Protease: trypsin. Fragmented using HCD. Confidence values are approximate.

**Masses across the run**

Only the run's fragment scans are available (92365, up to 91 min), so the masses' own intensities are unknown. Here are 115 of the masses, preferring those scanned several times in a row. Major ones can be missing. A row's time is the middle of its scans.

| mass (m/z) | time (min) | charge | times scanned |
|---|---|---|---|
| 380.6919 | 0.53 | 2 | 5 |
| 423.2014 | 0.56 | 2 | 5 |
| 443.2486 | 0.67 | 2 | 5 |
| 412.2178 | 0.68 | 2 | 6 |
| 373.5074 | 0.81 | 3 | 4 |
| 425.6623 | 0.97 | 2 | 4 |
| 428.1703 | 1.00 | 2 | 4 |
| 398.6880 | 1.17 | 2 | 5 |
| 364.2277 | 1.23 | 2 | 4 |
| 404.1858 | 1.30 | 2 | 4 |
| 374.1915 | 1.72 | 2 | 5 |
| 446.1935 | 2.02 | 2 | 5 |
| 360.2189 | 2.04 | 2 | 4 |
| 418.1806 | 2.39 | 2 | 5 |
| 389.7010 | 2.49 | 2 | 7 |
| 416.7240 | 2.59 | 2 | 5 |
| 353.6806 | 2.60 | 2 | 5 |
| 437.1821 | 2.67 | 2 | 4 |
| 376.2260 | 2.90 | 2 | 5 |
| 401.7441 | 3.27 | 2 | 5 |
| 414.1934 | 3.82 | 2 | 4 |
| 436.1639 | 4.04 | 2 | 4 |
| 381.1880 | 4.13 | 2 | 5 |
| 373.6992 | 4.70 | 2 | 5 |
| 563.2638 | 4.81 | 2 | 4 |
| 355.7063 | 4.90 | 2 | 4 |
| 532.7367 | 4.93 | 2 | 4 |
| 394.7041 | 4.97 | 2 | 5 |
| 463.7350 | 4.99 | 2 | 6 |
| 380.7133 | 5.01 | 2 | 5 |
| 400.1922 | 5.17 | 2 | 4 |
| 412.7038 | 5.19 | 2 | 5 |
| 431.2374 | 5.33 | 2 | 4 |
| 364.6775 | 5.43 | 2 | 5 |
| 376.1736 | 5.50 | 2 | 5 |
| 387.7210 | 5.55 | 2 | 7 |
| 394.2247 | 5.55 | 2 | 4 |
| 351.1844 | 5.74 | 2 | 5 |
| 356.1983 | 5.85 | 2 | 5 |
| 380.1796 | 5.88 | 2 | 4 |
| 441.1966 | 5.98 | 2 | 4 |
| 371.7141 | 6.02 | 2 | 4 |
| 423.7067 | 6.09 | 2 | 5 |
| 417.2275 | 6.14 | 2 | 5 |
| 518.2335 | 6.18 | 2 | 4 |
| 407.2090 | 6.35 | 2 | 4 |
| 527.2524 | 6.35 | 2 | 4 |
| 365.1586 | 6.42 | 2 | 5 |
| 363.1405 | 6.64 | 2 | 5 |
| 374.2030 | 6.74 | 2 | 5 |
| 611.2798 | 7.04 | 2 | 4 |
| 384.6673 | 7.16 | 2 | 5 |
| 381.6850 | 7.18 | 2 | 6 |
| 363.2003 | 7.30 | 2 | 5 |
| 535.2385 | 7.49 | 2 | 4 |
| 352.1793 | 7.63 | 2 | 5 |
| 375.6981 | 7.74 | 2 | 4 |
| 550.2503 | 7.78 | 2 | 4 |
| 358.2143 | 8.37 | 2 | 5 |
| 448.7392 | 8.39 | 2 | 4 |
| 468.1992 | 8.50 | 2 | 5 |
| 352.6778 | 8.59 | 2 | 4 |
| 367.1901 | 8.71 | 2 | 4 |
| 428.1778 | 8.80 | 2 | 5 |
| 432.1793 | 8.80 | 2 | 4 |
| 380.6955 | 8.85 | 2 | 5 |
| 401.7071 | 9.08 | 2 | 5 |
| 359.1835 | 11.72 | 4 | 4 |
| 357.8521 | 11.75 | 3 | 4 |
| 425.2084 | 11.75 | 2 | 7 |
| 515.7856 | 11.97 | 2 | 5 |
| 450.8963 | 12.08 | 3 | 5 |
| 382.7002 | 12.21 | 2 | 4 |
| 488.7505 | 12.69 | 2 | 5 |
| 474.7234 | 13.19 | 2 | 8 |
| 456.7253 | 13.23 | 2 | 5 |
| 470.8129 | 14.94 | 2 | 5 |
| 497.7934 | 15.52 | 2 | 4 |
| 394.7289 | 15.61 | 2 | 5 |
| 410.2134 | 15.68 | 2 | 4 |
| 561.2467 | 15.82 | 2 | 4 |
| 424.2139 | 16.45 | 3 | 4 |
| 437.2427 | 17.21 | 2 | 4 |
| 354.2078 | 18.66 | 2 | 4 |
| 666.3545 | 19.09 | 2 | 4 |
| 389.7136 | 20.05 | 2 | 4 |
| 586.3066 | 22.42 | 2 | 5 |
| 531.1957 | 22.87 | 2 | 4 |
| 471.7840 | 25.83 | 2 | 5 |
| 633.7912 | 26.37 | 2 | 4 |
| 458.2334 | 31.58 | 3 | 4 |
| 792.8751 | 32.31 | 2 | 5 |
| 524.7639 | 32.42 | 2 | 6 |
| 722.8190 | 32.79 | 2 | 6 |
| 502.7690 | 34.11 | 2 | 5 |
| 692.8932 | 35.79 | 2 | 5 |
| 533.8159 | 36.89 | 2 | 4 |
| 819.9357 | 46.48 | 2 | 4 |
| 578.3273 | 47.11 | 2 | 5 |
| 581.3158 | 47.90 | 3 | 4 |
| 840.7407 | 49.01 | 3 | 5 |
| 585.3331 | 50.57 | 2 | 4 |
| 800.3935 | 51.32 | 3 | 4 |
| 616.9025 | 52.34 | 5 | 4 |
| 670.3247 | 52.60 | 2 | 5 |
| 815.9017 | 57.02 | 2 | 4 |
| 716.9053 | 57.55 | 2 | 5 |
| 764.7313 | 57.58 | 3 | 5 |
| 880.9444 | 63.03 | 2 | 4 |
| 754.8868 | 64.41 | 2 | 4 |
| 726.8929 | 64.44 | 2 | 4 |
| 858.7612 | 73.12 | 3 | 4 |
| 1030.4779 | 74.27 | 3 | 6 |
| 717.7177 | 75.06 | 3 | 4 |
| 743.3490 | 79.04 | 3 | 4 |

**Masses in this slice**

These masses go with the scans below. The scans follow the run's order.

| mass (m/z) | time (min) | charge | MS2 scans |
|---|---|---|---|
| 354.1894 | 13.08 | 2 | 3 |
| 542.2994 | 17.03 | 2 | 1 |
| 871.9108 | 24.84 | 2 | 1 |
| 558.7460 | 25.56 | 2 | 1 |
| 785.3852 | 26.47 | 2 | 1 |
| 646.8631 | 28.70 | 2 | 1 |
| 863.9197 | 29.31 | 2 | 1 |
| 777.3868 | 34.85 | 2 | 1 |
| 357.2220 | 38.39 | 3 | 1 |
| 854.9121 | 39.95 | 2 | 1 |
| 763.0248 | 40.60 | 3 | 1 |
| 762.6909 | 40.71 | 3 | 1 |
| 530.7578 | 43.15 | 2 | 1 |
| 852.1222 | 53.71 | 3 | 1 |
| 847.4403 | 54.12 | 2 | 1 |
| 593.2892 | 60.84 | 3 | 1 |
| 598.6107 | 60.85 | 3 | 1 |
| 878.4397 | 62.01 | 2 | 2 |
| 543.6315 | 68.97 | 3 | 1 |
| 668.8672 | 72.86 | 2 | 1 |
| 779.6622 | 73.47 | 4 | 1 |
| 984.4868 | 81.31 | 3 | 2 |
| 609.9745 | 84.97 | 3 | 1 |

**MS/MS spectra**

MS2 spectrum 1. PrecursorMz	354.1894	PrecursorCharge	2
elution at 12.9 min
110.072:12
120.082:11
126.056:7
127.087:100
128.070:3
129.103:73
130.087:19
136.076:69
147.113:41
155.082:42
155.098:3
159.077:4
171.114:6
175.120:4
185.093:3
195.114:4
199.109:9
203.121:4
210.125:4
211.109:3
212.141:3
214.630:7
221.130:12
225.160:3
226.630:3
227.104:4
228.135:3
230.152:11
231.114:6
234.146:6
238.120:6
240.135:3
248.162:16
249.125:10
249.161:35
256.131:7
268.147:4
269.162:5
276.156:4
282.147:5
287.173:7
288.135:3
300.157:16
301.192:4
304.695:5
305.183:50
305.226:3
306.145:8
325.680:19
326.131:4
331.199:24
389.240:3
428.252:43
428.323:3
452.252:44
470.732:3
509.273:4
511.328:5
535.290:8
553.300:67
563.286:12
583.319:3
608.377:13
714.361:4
Fragment ions:
- y1 +K, 147.113
- y2 +T, 248.162
- y3 +G, 305.183
- y4 +F, 452.252
- y4^2, 226.630
- y5 +T, 553.300
- y6^2 +P, 325.680
- b2 +GP, 155.082
- b3 +T, 256.131
- y1-H2O, 129.103
- y1-NH3, 130.087
- y2-H2O, 230.152
- y3-H2O, 287.173
- y5-H2O, 535.290
- y5-H2O^2, 268.147
- b3-H2O, 238.120
- a2, 127.087
- a3, 228.135
- int GT, 159.077
- int PT-CO, 171.114
- int PT, 199.109
- int TF-CO, 221.130
- int TF-H2O, 231.114
- int TF, 249.125
- int TFG-H2O, 288.135
- int TFG, 306.145
- imm. F, 120.082
Proposed peptide: GPTFGTK (confident, 99%)

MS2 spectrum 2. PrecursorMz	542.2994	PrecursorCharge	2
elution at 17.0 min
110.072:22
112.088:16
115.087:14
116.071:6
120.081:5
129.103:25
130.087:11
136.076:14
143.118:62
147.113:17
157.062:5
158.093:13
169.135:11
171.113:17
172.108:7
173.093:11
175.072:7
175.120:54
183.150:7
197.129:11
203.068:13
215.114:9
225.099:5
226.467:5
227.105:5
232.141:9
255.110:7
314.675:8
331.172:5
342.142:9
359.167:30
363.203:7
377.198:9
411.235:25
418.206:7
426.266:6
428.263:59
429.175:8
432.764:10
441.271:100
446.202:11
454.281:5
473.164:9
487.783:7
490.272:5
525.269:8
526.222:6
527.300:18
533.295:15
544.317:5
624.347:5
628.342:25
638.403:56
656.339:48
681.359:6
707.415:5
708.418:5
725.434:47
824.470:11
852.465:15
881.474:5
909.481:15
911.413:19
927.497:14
Fragment ions:
- y1 +R, 175.120
- y2 +G, 232.141
- y4 +PV, 428.263
- y6 +PI, 638.403
- y7 +S, 725.434
- y8^2 +R, 441.271
- b2 +SD, 203.068
- b3 +R, 359.167
- b4 +S, 446.202
- b6 +PI, 656.339
- b7^2 +P, 377.198
- b8 +V, 852.465
- b9 +G, 909.481
- y1-NH3, 158.093
- y2-NH3, 215.114
- y4-NH3, 411.235
- y7-H2O, 707.415
- y8-NH3^2, 432.764
- y9-NH3^2, 490.272
- b3-NH3, 342.142
- b4-NH3, 429.175
- b5-NH3, 526.222
- a2, 175.072
- a3, 331.172
- a4, 418.206
- a6, 628.342
- a8, 824.470
- precursor-H2O^2, 533.295
- int PV-CO, 169.135
- int PV, 197.129
- int RSPI, 454.281
- imm. R-NH3, 112.088
Proposed peptide: SDRSPIPVGR (confident, 99%)

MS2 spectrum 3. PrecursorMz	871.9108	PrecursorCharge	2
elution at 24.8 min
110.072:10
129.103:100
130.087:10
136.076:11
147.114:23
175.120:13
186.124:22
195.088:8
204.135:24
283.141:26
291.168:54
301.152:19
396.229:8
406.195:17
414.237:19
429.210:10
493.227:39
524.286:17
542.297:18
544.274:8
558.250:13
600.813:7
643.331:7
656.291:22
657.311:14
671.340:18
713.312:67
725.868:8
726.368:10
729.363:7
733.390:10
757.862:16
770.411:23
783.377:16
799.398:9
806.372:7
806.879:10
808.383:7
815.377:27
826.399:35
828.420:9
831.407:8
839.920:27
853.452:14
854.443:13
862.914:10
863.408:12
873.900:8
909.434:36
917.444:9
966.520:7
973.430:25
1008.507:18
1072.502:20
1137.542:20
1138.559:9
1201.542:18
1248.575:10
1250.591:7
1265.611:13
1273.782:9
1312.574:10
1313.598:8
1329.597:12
Fragment ions:
- y1 +K, 147.114
- y2 +G, 204.135
- y3 +S, 291.168
- y4 +D, 406.195
- y5 +S, 493.227
- y6 +Y, 656.291
- y7 +G, 713.312
- y8 +I, 826.399
- y9 +M(ox), 973.430
- y10 +V, 1072.502
- y11 +E, 1201.542
- y12 +Q, 1329.597
- y14^2 +GK, 757.862
- y15^2 +D, 815.377
- b4, 414.237
- b5 +Q, 542.297
- b6 +E, 671.340
- b7 +V, 770.411
- b8 +M(ox), 917.444
- b10^2 +IG, 544.274
- y1-H2O, 129.103
- y1-NH3, 130.087
- y2-H2O, 186.124
- y8-H2O, 808.383
- y9-CH4SO, 909.434
- y10-CH4SO, 1008.507
- y11-CH4SO, 1137.542
- y12-CH4SO, 1265.611
- y12-NH3, 1312.574
- y14-CH4SO^2, 725.868
- y15-CH4SO^2, 783.377
- y15-H2O^2, 806.372
- b4-H2O, 396.229
- b5-H2O, 524.286
- precursor-CH4SO^2, 839.920
- precursor-H2O^2, 862.914
- precursor-NH3^2, 863.408
- int DGK, 301.152
- int DGKQ, 429.210
- imm. Y, 136.076
- y14-CH4SO^2 isotope, 726.368
- y15-H2O^2 isotope, 806.879
Proposed peptide: IDGKQEVM(ox)IGYSDSGK (fairly confident, 90%)

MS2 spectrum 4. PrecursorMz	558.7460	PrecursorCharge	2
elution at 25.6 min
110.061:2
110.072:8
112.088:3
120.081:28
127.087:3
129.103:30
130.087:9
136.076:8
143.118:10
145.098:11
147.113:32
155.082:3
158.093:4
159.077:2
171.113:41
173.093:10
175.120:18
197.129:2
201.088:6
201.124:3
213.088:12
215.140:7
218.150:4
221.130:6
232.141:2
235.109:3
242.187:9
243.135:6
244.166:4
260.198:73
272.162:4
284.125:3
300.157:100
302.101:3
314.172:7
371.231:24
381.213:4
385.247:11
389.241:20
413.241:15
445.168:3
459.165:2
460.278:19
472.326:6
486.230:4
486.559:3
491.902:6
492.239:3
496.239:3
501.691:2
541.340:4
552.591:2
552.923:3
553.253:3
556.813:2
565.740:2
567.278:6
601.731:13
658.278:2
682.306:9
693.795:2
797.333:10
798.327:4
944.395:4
Fragment ions:
- y1 +K, 147.113
- y2 +A, 218.150
- y3 +Y, 381.213
- y4 +D, 496.239
- y5 +A, 567.278
- y6 +N(deam), 682.306
- y7 +D, 797.333
- y8 +F, 944.395
- b2 +AT, 173.093
- y1-H2O, 129.103
- y1-NH3, 130.087
- y2-NH3, 201.124
- b2-H2O, 155.082
- a2, 145.098
- int DN(deam)A, 302.101
- imm. F, 120.081
- imm. Y, 136.076
Proposed peptide: ATFDN(deam)ADYAK (confident, 99%)

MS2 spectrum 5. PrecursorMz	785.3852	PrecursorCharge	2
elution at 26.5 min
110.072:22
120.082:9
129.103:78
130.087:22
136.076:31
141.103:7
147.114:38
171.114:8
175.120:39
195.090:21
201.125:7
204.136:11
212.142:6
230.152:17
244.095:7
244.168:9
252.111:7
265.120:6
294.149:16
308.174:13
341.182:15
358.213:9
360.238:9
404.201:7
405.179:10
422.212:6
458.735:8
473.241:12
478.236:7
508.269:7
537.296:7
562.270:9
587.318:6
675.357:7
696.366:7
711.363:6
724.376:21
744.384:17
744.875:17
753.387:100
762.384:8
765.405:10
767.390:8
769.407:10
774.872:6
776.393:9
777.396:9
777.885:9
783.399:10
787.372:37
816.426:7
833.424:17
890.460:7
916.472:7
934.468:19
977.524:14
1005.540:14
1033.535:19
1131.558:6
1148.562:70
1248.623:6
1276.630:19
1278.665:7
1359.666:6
Fragment ions:
- y1 +K, 147.114
- y2 +M(ox), 294.149
- y3 +Q, 422.212
- b4, 562.270
- b5 +L, 675.357
- b6 +S, 762.384
- b7 +A, 833.424
- b8 +T, 934.468
- b9 +V, 1033.535
- b10 +D, 1148.562
- b11 +Q, 1276.630
- y1-H2O, 129.103
- y1-NH3, 130.087
- y2-CH4SO, 230.152
- y3-CH4SO, 358.213
- y3-H2O, 404.201
- y3-NH3, 405.179
- y4-CH4SO, 473.241
- b6-H2O, 744.384
- b8-H2O, 916.472
- b8-H2O^2, 458.735
- b9-H2O^2, 508.269
- b10-NH3, 1131.558
- b12-CH4SO, 1359.666
- a9, 1005.540
- precursor-CH4SO^2, 753.387
- precursor-H2O^2, 776.393
- imm. F, 120.082
Proposed peptide: RFEELSATVDQM(ox)K (confident, 99%)

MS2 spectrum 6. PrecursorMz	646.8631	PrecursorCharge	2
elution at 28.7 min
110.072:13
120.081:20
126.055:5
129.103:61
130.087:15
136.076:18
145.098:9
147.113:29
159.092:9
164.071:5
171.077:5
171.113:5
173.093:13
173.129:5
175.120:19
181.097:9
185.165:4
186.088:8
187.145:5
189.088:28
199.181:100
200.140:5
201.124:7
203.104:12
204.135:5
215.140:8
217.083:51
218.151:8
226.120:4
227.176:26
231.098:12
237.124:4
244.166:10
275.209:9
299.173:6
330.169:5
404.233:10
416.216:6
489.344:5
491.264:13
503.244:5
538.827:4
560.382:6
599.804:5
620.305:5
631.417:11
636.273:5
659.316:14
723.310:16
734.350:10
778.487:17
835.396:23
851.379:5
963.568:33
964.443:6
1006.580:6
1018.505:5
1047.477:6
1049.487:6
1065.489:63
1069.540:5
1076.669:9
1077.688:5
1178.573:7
Fragment ions:
- y1 +K, 147.113
- y2 +K, 275.209
- y4 +TI, 489.344
- y5 +A, 560.382
- y6 +A, 631.417
- y7 +F, 778.487
- y9 +GQ, 963.568
- y10^2 +I, 538.827
- b2 +SE, 217.083
- b3 +I, 330.169
- y1-H2O, 129.103
- y1-NH3, 130.087
- a2, 189.088
- int IGQ, 299.173
- imm. F, 120.081
Proposed peptide: SEIGQFAATIKK (confident, 99%)
Probably co-isolated: IITETNESWAK [z=2] - y2 218.151, b2 227.176, y3 404.233, y4 491.264, y5 620.305, y6 734.350, y7 835.396, y8 964.443, y9 1065.489, y10 1178.573

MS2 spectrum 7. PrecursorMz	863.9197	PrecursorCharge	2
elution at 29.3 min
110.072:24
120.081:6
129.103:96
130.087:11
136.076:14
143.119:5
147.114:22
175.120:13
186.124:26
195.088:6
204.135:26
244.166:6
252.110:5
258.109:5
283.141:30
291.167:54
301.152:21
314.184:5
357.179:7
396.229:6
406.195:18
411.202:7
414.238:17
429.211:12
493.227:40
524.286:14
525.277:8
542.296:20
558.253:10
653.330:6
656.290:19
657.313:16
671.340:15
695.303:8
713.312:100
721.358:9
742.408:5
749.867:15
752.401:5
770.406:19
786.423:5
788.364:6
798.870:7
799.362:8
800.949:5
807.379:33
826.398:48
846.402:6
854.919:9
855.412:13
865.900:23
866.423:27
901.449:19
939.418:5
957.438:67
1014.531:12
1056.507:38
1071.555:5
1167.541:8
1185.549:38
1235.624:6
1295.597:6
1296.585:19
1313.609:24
Relative to scan 3, this peptide measures about 15.98 Da lighter. The peaks in common include scan 3's y1, y2, y3, y4, y5, y6, y7 and y8. Shifted by that mass: that scan's b8 to 901.449, y9 to 957.438, y10 to 1056.507, y11 to 1185.549, y12 to 1313.609.
Fragment ions:
- y1 +K, 147.114
- y2 +G, 204.135
- y3 +S, 291.167
- y4 +D, 406.195
- y5 +S, 493.227
- y6 +Y, 656.290
- y7 +G, 713.312
- y8 +I, 826.398
- y9 +M, 957.438
- y10 +V, 1056.507
- y11 +E, 1185.549
- y12 +Q, 1313.609
- y12^2, 657.313
- y13^2 +K, 721.358
- y14^2 +G, 749.867
- y15^2 +D, 807.379
- b4, 414.238
- b5 +Q, 542.296
- b6 +E, 671.340
- b7 +V, 770.406
- b8 +M, 901.449
- b9 +I, 1014.531
- b10 +G, 1071.555
- y1-H2O, 129.103
- y1-NH3, 130.087
- y2-H2O, 186.124
- y7-H2O, 695.303
- y11-H2O, 1167.541
- y12-H2O, 1295.597
- y12-NH3, 1296.585
- y15-NH3^2, 798.870
- b4-H2O, 396.229
- b5-H2O, 524.286
- b6-H2O, 653.330
- b7-H2O, 752.401
- a7, 742.408
- precursor-H2O^2, 854.919
- precursor-NH3^2, 855.412
- int QE, 258.109
- int DGK, 301.152
- int GKQ, 314.184
- int QEV, 357.179
- int DGKQ, 429.211
- imm. Y, 136.076
Proposed peptide: IDGKQEVMIGYSDSGK (confident, 99%)

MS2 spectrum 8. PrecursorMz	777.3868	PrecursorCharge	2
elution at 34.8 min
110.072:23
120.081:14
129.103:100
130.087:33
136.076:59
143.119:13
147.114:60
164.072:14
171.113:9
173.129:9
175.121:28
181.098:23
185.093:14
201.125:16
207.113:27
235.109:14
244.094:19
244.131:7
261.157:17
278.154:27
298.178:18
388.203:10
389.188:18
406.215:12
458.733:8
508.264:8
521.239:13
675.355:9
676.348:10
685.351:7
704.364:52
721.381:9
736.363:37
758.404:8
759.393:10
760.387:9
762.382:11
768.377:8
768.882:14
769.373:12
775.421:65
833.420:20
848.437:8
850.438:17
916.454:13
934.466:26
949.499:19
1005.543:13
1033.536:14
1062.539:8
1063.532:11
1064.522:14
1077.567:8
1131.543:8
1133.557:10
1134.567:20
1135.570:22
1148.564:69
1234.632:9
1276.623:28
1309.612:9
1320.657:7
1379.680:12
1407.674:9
Compared with scan 5, the neutral mass is about 16.00 Da lighter. Recurring here: that scan's b5, b6, b7, b8, b9, b10, b11 and y1. Shifted by that mass: that scan's y2 to 278.154, y3 to 406.215.
Fragment ions:
- y1 +K, 147.114
- y2 +M, 278.154
- y3 +Q, 406.215
- y4 +D, 521.239
- b5, 675.355
- b6 +S, 762.382
- b7 +A, 833.420
- b8 +T, 934.466
- b9 +V, 1033.536
- b10 +D, 1148.564
- b11 +Q, 1276.623
- b12 +M, 1407.674
- y1-H2O, 129.103
- y1-NH3, 130.087
- y3-H2O, 388.203
- y3-NH3, 389.188
- b8-H2O, 916.454
- b8-H2O^2, 458.733
- b9-H2O^2, 508.264
- b10-NH3, 1131.543
- a9, 1005.543
- precursor-H2O^2, 768.377
- precursor-NH3^2, 768.882
- imm. F, 120.081
Proposed peptide: RFEELSATVDQMK (confident, 99%)

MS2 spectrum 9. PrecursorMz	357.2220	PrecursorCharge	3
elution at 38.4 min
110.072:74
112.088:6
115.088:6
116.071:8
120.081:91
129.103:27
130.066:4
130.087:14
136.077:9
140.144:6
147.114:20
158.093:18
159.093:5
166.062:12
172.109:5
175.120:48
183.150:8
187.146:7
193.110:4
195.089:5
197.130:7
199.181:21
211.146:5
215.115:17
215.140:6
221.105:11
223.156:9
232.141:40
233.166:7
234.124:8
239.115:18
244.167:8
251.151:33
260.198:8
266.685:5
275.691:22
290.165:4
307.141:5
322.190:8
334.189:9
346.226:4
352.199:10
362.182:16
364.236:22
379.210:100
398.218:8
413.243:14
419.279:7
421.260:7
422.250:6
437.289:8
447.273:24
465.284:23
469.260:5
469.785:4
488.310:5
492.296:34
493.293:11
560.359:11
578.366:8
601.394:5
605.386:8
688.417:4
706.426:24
Fragment ions:
- y1 +R, 175.120
- y2 +G, 232.141
- y3 +F, 379.210
- y4 +L, 492.296
- y5 +I, 605.386
- y6 +T, 706.426
- y7^2 +H, 422.250
- b3 +LLH, 364.236
- b4 +T, 465.284
- b5 +I, 578.366
- b6^2 +L, 346.226
- y1-NH3, 158.093
- y2-NH3, 215.115
- y3-NH3, 362.182
- y6-H2O, 688.417
- y7-H2O^2, 413.243
- y8-H2O^2, 469.785
- b4-H2O, 447.273
- b5-H2O, 560.359
- a2, 199.181
- a4, 437.289
- int TI-CO, 187.146
- int TI-H2O, 197.130
- int TI, 215.140
- int HT-H2O, 221.105
- int LH-CO, 223.156
- int HT, 239.115
- int LH, 251.151
- int LHT-H2O, 334.189
- int LHT, 352.199
- imm. H, 110.072
- imm. R-NH3, 112.088
- imm. F, 120.081
Proposed peptide: LLHTILFGR (confident, 99%)

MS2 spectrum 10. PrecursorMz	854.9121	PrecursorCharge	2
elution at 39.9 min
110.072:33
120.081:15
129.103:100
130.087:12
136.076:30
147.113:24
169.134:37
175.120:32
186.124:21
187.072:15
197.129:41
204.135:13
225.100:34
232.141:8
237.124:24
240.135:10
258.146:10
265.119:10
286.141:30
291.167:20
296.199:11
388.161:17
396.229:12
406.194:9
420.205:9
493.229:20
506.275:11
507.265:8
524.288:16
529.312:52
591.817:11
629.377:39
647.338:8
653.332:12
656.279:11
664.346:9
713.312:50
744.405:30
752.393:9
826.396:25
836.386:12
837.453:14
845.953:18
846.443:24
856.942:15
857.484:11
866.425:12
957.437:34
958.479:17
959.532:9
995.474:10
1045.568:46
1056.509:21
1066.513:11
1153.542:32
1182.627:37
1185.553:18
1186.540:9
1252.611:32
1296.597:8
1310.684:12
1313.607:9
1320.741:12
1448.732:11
Compared with scan 7, the neutral mass is about 18.02 Da lighter. Recurring here: scan 7's y4, y5, y7, y8, y9, y10, y11 and y12. Moved by the same mass: scan 7's b4 to 396.229, b5 to 524.288, b6 to 653.332, b7 to 752.393.
Fragment ions:
- y1 +K, 147.113
- y2 +G, 204.135
- y3 +S, 291.167
- y4 +D, 406.194
- y5 +S, 493.229
- y7 +GY, 713.312
- y8 +I, 826.396
- y9 +M, 957.437
- y10 +V, 1056.509
- y11 +E, 1185.553
- y12 +Q, 1313.607
- b4, 396.229
- b5 +Q, 524.288
- b6 +E, 653.332
- b7 +V, 752.393
- y1-H2O, 129.103
- y1-NH3, 130.087
- y2-H2O, 186.124
- y12-NH3, 1296.597
- b5-H2O, 506.275
- b5-NH3, 507.265
- a3, 240.135
- imm. Y, 136.076
Proposed peptide: ID(-h2o)GKQEVMIGYSDSGK (tentative, 60%)

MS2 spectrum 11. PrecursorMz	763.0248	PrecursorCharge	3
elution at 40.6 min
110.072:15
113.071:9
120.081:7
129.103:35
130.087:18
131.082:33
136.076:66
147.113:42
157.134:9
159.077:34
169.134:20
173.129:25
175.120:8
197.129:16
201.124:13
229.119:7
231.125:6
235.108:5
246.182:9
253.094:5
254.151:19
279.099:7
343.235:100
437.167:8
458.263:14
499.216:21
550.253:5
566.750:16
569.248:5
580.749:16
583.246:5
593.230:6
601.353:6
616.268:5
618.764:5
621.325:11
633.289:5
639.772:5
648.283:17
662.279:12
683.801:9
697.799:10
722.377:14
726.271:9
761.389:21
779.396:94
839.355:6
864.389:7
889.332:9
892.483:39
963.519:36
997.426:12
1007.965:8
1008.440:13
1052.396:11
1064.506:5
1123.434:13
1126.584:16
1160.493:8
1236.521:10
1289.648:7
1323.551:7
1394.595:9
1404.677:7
Fragment ions:
- y1 +K, 147.113
- y2 +V, 246.182
- y3 +P, 343.235
- y4 +D, 458.263
- y5 +Y, 621.325
- y6 +T, 722.377
- y7 +G, 779.396
- y8 +I, 892.483
- y9 +A, 963.519
- y10 +Y, 1126.584
- y11 +Y, 1289.648
- y12 +D, 1404.677
- y17^2, 1007.965
- y18^2 +L, 1064.506
- b2 +AS, 159.077
- b9, 997.426
- b9^2, 499.216
- b10 +Y, 1160.493
- b10^2, 580.749
- b11 +Y, 1323.551
- b11^2, 662.279
- b12 +A, 1394.595
- b12^2, 697.799
- y1-H2O, 129.103
- y1-NH3, 130.087
- y7-H2O, 761.389
- b3-H2O, 254.151
- b8-H2O, 864.389
- a2, 131.082
- int PV-CO, 169.134
- int SL-CO, 173.129
- int PV, 197.129
- int SL, 201.124
- int LD, 229.119
- int YA, 235.108
- int HD, 253.094
- int DY, 279.099
- int GTYD, 437.167
- imm. H, 110.072
- imm. Y, 136.076
Proposed peptide: ASLDDDKHDYYAIGTYDPVK isolated at M+1 (confident, 99%)

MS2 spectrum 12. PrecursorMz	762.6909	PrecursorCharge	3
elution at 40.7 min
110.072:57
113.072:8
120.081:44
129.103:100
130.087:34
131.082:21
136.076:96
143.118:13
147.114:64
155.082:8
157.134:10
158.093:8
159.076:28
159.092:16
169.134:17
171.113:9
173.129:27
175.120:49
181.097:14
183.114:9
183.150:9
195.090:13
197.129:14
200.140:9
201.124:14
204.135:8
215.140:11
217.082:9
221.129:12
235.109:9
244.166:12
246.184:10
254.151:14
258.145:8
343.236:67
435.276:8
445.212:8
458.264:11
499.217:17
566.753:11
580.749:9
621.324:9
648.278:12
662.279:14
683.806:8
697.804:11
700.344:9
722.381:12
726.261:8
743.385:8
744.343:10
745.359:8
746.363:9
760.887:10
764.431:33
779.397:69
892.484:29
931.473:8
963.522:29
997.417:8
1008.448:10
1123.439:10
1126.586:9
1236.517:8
Fragment ions:
- y1 +K, 147.114
- y2 +V, 246.184
- y3 +P, 343.236
- y4 +D, 458.264
- y5 +Y, 621.324
- y6 +T, 722.381
- y7 +G, 779.397
- y8 +I, 892.484
- y9 +A, 963.522
- y10 +Y, 1126.586
- b2 +AS, 159.076
- b9, 997.417
- b9^2, 499.217
- b10^2 +Y, 580.749
- b11^2 +Y, 662.279
- b12^2 +A, 697.804
- y1-H2O, 129.103
- y1-NH3, 130.087
- b3-H2O, 254.151
- a2, 131.082
- a3, 244.166
- int IG-CO, 143.118
- int PV-CO, 169.134
- int IG, 171.113
- int SL-CO, 173.129
- int SL-H2O, 183.114
- int PV, 197.129
- int SL, 201.124
- int YA, 235.109
- imm. H, 110.072
- imm. Y, 136.076
Proposed peptide: ASLDDDKHDYYAIGTYDPVK (confident, 99%)

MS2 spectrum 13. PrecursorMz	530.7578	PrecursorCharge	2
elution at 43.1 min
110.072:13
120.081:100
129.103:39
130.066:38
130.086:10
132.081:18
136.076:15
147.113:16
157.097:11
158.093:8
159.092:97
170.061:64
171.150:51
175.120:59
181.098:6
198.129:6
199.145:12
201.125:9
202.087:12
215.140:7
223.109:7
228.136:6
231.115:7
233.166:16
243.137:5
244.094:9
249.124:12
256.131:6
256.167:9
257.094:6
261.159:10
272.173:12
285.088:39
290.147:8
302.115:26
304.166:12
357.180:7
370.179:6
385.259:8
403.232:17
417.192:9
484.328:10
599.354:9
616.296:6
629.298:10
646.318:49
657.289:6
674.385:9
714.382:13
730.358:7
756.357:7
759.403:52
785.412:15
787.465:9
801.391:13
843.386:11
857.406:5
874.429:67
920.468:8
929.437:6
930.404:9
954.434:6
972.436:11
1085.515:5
Fragment ions:
- y1 +R, 175.120
- y2 +D, 290.147
- y3 +I, 403.232
- y5 +NE, 646.318
- y6 +I, 759.403
- y7 +D, 874.429
- b2 +WD, 302.115
- y1-NH3, 158.093
- y5-NH3, 629.298
- y7-NH3, 857.406
- int INE, 357.180
- imm. W, 159.092
Proposed peptide: WDINEIDR (fairly confident, 95%)
Probably co-isolated: EFADDVLPR [z=2] - y2 272.173, y3 385.259, y4 484.328, y5 599.354, y6 714.382

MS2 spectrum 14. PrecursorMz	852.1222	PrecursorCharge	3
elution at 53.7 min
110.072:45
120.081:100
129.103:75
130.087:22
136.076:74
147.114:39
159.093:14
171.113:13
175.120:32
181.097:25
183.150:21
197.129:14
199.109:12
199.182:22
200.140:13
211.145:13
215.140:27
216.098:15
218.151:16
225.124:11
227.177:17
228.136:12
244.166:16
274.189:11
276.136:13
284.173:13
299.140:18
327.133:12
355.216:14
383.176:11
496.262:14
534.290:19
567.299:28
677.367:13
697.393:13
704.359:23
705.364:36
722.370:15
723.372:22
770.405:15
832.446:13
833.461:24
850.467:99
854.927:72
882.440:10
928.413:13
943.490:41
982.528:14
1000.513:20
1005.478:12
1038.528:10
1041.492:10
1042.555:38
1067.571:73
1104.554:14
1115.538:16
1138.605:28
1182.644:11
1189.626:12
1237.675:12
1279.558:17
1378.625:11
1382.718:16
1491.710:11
Fragment ions:
- y1 +R, 175.120
- y2 +V, 274.189
- y6, 770.405
- y9 +PSL, 1067.571
- y9^2, 534.290
- y10 +A, 1138.605
- y11 +V, 1237.675
- b9, 943.490
- b10 +V, 1042.555
- b11 +F, 1189.626
- imm. H, 110.072
- imm. F, 120.081
Proposed peptide: KGNLNVSTEVFQVAPSLHMVEVR (fairly confident, 90%)

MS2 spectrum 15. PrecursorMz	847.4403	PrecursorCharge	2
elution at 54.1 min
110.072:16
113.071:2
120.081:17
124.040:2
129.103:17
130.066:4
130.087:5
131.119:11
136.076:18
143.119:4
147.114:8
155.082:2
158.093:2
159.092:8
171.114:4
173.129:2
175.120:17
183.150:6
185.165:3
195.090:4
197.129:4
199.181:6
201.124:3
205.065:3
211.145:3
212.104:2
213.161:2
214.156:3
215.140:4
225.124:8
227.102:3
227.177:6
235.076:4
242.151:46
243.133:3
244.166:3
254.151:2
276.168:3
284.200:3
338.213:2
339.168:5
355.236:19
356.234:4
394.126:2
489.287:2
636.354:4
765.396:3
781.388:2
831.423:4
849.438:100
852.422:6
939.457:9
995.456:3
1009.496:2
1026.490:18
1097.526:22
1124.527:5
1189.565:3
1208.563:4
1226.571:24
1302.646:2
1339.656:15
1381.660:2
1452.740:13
Fragment ions:
- y1 +R, 175.120
- y2 +T, 276.168
- y5 +FNV, 636.354
- y6 +E, 765.396
- y7 +S, 852.422
- y8 +S, 939.457
- y9 +S, 1026.490
- y10 +A, 1097.526
- y11 +E, 1226.571
- y12 +L, 1339.656
- y13 +L, 1452.740
- b2 +LQ, 242.151
- b3 +L, 355.236
- y1-NH3, 158.093
- y11-H2O, 1208.563
- b2-NH3, 225.124
- b3-NH3, 338.213
- a2, 214.156
- int VT-CO, 173.129
- int LL-CO, 199.181
- int VT, 201.124
- int LE-CO, 215.140
- int LL, 227.177
- int LE, 243.133
- imm. F, 120.081
Proposed peptide: LQLLEASSSEFNVTR (confident, 99%)

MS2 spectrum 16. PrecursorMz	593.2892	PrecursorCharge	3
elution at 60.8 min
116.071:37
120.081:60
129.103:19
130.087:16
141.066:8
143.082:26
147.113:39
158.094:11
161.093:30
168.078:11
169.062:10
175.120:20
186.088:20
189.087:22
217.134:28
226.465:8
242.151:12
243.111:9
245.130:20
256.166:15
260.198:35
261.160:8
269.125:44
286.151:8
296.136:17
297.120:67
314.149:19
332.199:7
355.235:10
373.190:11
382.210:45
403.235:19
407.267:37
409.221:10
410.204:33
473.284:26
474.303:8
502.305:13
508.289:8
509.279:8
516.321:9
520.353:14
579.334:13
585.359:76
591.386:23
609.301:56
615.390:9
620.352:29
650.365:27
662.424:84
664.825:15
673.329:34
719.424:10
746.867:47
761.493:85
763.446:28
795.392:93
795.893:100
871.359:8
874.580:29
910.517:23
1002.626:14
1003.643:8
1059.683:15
Fragment ions:
- y1 +R, 175.120
- y4 +GLQ, 473.284
- y5 +F, 620.352
- y6 +V, 719.424
- y10^2, 609.301
- y11^2 +Q, 673.329
- y12^2 +F, 746.867
- y13^2 +P, 795.392
- b2 +ST, 189.087
- y1-NH3, 158.094
- y2-NH3, 286.151
- a2, 161.093
- int PFQ, 373.190
- imm. F, 120.081
- y13^2 isotope, 795.893
Proposed peptide: STPFQPYSEVFGLQR plus a sodium ion in place of a proton (+21.982 Da), site not determined (tentative, 45%); STPFQPYSEVFGIQR, carrying a sodium ion in place of a proton (+21.982 Da) at an undetermined site (tentative, 45%)

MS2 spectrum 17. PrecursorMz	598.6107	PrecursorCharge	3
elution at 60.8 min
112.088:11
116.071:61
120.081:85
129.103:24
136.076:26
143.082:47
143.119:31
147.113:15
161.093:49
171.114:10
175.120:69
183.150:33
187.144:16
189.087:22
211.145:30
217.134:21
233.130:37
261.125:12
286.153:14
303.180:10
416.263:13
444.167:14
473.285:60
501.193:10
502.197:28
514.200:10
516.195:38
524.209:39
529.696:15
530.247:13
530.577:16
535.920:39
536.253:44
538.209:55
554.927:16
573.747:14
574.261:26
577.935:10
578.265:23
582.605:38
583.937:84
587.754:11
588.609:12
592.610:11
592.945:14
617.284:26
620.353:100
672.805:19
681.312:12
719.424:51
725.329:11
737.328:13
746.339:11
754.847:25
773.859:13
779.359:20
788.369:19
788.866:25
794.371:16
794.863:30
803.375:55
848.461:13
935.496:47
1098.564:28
Fragment ions: no ion series assigned
Proposed peptide: not identified

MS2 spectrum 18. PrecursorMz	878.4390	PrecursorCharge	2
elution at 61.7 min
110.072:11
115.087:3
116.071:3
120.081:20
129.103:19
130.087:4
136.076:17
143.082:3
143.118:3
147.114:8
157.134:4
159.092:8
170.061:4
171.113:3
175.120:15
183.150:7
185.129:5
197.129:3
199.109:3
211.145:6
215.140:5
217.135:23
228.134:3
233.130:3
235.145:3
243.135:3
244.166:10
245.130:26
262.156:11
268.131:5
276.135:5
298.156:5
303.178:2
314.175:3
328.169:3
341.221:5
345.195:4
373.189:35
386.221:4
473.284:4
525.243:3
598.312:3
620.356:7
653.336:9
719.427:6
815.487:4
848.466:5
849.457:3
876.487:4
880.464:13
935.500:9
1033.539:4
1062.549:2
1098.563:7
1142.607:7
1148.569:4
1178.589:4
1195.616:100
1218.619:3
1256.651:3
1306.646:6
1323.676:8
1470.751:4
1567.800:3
Fragment ions:
- y1 +R, 175.120
- y2 +Q, 303.178
- y4 +GL, 473.284
- y5 +F, 620.356
- y6 +V, 719.427
- y7 +E, 848.466
- y8 +S, 935.500
- y9 +Y, 1098.563
- y10 +P, 1195.616
- y10^2, 598.312
- y11 +Q, 1323.676
- y12 +F, 1470.751
- y13 +P, 1567.800
- y10-NH3, 1178.589
- y11-NH3, 1306.646
- y11-H2O^2, 653.336
- b3-H2O, 268.131
- int GL-CO, 143.118
- int GL, 171.113
- int TP, 199.109
- int PF-CO, 217.135
- int PF, 245.130
- int FQ, 276.135
- int PFQ, 373.189
- imm. F, 120.081
- imm. Y, 136.076
Proposed peptide: STPFQPYSEVFGLQR (tentative, 50%); STPFQPYSEVFGIQR (tentative, 50%)

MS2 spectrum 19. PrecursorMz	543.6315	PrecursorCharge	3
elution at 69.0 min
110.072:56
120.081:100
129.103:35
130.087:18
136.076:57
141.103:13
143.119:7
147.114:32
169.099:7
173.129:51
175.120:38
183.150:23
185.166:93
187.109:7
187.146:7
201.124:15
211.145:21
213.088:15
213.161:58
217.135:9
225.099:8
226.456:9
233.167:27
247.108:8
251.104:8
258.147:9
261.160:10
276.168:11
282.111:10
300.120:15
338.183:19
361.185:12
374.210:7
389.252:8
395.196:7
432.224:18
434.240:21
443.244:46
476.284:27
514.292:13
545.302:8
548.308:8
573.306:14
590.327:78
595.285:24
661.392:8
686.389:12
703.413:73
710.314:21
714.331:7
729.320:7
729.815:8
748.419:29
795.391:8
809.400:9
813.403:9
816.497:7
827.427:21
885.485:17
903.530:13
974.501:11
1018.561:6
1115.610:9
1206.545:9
Fragment ions:
- y1 +R, 175.120
- y2 +T, 276.168
- y3 +L, 389.252
- y4 +S, 476.284
- y5 +N, 590.327
- y6 +L, 703.413
- y7 +I, 816.497
- y8 +S, 903.530
- y9 +D, 1018.561
- y10 +P, 1115.610
- b2 +LV, 213.161
- b5 +VSD, 514.292
- b8 +PDS, 813.403
- y5-NH3, 573.306
- y6-NH3, 686.389
- b8-H2O, 795.391
- a2, 185.166
- int SDP-H2O, 282.111
- int SDP, 300.120
Proposed peptide: LVVSDPDSILNSLTR (confident, 99%)

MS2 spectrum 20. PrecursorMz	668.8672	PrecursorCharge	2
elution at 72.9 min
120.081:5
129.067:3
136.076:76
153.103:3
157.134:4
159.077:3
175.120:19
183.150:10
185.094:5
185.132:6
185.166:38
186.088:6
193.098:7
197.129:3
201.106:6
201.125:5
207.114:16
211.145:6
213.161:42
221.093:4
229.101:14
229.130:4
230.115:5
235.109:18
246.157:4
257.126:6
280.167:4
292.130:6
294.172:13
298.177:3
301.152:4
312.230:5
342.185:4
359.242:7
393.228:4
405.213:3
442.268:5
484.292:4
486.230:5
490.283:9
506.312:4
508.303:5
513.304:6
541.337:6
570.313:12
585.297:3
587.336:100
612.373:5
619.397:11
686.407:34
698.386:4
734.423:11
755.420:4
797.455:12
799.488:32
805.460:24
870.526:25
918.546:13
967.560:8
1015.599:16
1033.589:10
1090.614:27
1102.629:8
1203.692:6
Fragment ions:
- y1 +R, 175.120
- y3 +AF, 393.228
- y4 +L, 506.312
- y5 +L, 619.397
- y6 +D, 734.423
- y7 +A, 805.460
- y8 +L, 918.546
- y9 +P, 1015.599
- y9^2, 508.303
- y10 +S, 1102.629
- y11^2 +A, 587.336
- b2 +YA, 235.109
- a2, 207.114
- int AS, 159.077
- int PL-CO, 183.150
- int SP, 185.094
- int PL, 211.145
- int SPL-H2O, 280.167
- int SPL, 298.177
- imm. F, 120.081
- imm. Y, 136.076
Proposed peptide: YASPLADLLAFR (fairly confident, 95%)

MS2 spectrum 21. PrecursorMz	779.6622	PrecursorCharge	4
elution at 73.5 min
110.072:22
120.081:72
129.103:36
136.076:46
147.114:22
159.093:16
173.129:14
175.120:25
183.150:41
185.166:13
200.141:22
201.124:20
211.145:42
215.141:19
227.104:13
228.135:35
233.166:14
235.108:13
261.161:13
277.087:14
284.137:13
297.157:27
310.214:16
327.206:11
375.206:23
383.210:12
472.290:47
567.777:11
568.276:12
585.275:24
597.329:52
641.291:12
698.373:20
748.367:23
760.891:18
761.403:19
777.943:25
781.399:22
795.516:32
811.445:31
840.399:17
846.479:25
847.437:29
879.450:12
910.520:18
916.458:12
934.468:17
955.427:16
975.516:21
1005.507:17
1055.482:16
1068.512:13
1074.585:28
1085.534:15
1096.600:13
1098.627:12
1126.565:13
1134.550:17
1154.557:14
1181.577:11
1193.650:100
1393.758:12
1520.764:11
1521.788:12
Fragment ions:
- y1 +R, 175.120
- y5, 585.275
- y7 +IL, 811.445
- y8 +V, 910.520
- y9 +W, 1096.600
- y10 +P, 1193.650
- y10^2, 597.329
- y12 +SI, 1393.758
- b8, 748.367
- b9 +V, 847.437
- b10 +S, 934.468
- b11 +A, 1005.507
- b12 +E, 1134.550
- b12^2, 567.777
- b13^2 +M(ox), 641.291
- y5-H2O^2, 284.137
- b4-NH3, 297.157
- b10-H2O, 916.458
- int LVN, 327.206
- int PWV, 383.210
- imm. H, 110.072
- imm. F, 120.081
- imm. W, 159.093
- b12^2 isotope, 568.276
Proposed peptide: KGGAFTGEVSAEM(ox)LVNLSIPWVILGHSER isolated at M+2 (fairly confident, 90%)

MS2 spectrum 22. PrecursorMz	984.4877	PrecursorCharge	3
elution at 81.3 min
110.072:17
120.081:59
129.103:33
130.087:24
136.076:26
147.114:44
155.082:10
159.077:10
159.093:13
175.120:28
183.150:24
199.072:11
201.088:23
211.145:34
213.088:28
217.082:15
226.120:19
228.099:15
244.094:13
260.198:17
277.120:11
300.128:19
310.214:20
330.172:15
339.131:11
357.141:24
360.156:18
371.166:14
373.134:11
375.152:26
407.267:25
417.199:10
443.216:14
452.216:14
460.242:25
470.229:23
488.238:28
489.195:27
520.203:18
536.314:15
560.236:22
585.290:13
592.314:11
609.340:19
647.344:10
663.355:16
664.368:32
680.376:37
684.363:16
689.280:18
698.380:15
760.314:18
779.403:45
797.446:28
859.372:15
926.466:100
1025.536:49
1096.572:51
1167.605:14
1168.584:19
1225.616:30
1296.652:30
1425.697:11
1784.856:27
Fragment ions:
- y1 +K, 147.114
- y2 +I, 260.198
- y3 +F, 407.267
- y4 +E, 536.314
- y5 +Q, 664.368
- y6 +D, 779.403
- y7 +F, 926.466
- y8 +V, 1025.536
- y10 +EA, 1225.616
- y11 +A, 1296.652
- y12 +E, 1425.697
- y15 +PDF, 1784.856
- b2 +AS, 159.077
- b4 +SE, 375.152
- b5 +L, 488.238
- b6 +P, 585.290
- b7 +L, 698.380
- b8 +V, 797.446
- b11 +GNQ, 1096.572
- b12 +A, 1167.605
- y1-H2O, 129.103
- y1-NH3, 130.087
- y5-NH3, 647.344
- b3-H2O, 228.099
- b4-H2O, 357.141
- b5-H2O, 470.229
- a5, 460.242
- int LP-CO, 183.150
- int SE-H2O, 199.072
- int EA, 201.088
- int LP, 211.145
- int PD, 213.088
- int SE, 217.082
- int DQ, 244.094
- int FE, 277.120
- int PLV, 310.214
- int PDF, 360.156
- int SSEL, 417.199
- int FDQE, 520.203
- int PDFEA, 560.236
- int PLVGNQ, 609.340
- int PDFEAE, 689.280
- imm. F, 120.081
Proposed peptide: ASSELPLVGNQAPDFEAEAVFDQEFIK (fairly confident, 90%)

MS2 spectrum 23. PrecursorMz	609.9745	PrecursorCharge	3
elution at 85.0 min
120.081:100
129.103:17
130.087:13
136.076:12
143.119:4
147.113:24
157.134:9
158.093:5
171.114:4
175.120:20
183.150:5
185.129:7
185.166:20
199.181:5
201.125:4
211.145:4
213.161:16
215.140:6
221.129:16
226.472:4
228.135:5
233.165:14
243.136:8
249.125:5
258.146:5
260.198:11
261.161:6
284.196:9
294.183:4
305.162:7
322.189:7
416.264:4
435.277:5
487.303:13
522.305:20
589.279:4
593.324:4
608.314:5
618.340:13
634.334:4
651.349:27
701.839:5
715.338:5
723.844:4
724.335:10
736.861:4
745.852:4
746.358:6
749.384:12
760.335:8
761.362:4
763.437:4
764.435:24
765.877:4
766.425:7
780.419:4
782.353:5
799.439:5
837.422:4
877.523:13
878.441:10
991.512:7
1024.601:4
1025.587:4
Fragment ions:
- y1 +R, 175.120
- y3 +QI, 416.264
- y4 +A, 487.303
- y5 +M, 618.340
- y6 +M, 749.384
- y8 +IE, 991.512
- b2 +LE, 243.136
- b7, 837.422
- y1-NH3, 158.093
- a2, 215.140
- imm. F, 120.081
- imm. Y, 136.076
Proposed peptide: LEGYNLFIEMMAQIR (confident, 98%)

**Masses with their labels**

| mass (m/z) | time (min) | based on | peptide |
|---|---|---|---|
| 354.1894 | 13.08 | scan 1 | GPTFGTK |
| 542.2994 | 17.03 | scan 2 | SDRSPIPVGR |
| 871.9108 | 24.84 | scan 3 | IDGKQEVM(ox)IGYSDSGK |
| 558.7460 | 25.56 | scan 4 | ATFDN(deam)ADYAK |
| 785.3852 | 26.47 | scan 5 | RFEELSATVDQM(ox)K |
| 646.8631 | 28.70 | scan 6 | SEIGQFAATIKK |
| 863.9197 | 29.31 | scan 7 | IDGKQEVMIGYSDSGK |
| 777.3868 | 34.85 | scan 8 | RFEELSATVDQMK |
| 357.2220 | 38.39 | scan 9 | LLHTILFGR |
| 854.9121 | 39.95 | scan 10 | ID(-h2o)GKQEVMIGYSDSGK (uncertain) |
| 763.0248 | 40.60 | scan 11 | ASLDDDKHDYYAIGTYDPVK isolated at M+1 |
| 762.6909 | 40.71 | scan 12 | ASLDDDKHDYYAIGTYDPVK |
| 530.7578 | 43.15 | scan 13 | WDINEIDR |
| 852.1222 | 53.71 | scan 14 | KGNLNVSTEVFQVAPSLHMVEVR |
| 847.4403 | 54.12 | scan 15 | LQLLEASSSEFNVTR |
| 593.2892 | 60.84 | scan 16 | STPFQPYSEVFGLQR, carrying a sodium ion in place of a proton (+21.982 Da) at an undetermined site (I or L uncertain) |
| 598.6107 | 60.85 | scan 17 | unassigned |
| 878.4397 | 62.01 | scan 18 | STPFQPYSEVFGLQR (I or L uncertain) |
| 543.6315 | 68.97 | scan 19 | LVVSDPDSILNSLTR |
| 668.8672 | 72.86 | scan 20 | YASPLADLLAFR |
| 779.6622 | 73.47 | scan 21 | KGGAFTGEVSAEM(ox)LVNLSIPWVILGHSER isolated at M+2 |
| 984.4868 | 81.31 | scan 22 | ASSELPLVGNQAPDFEAEAVFDQEFIK |
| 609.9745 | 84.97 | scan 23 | LEGYNLFIEMMAQIR |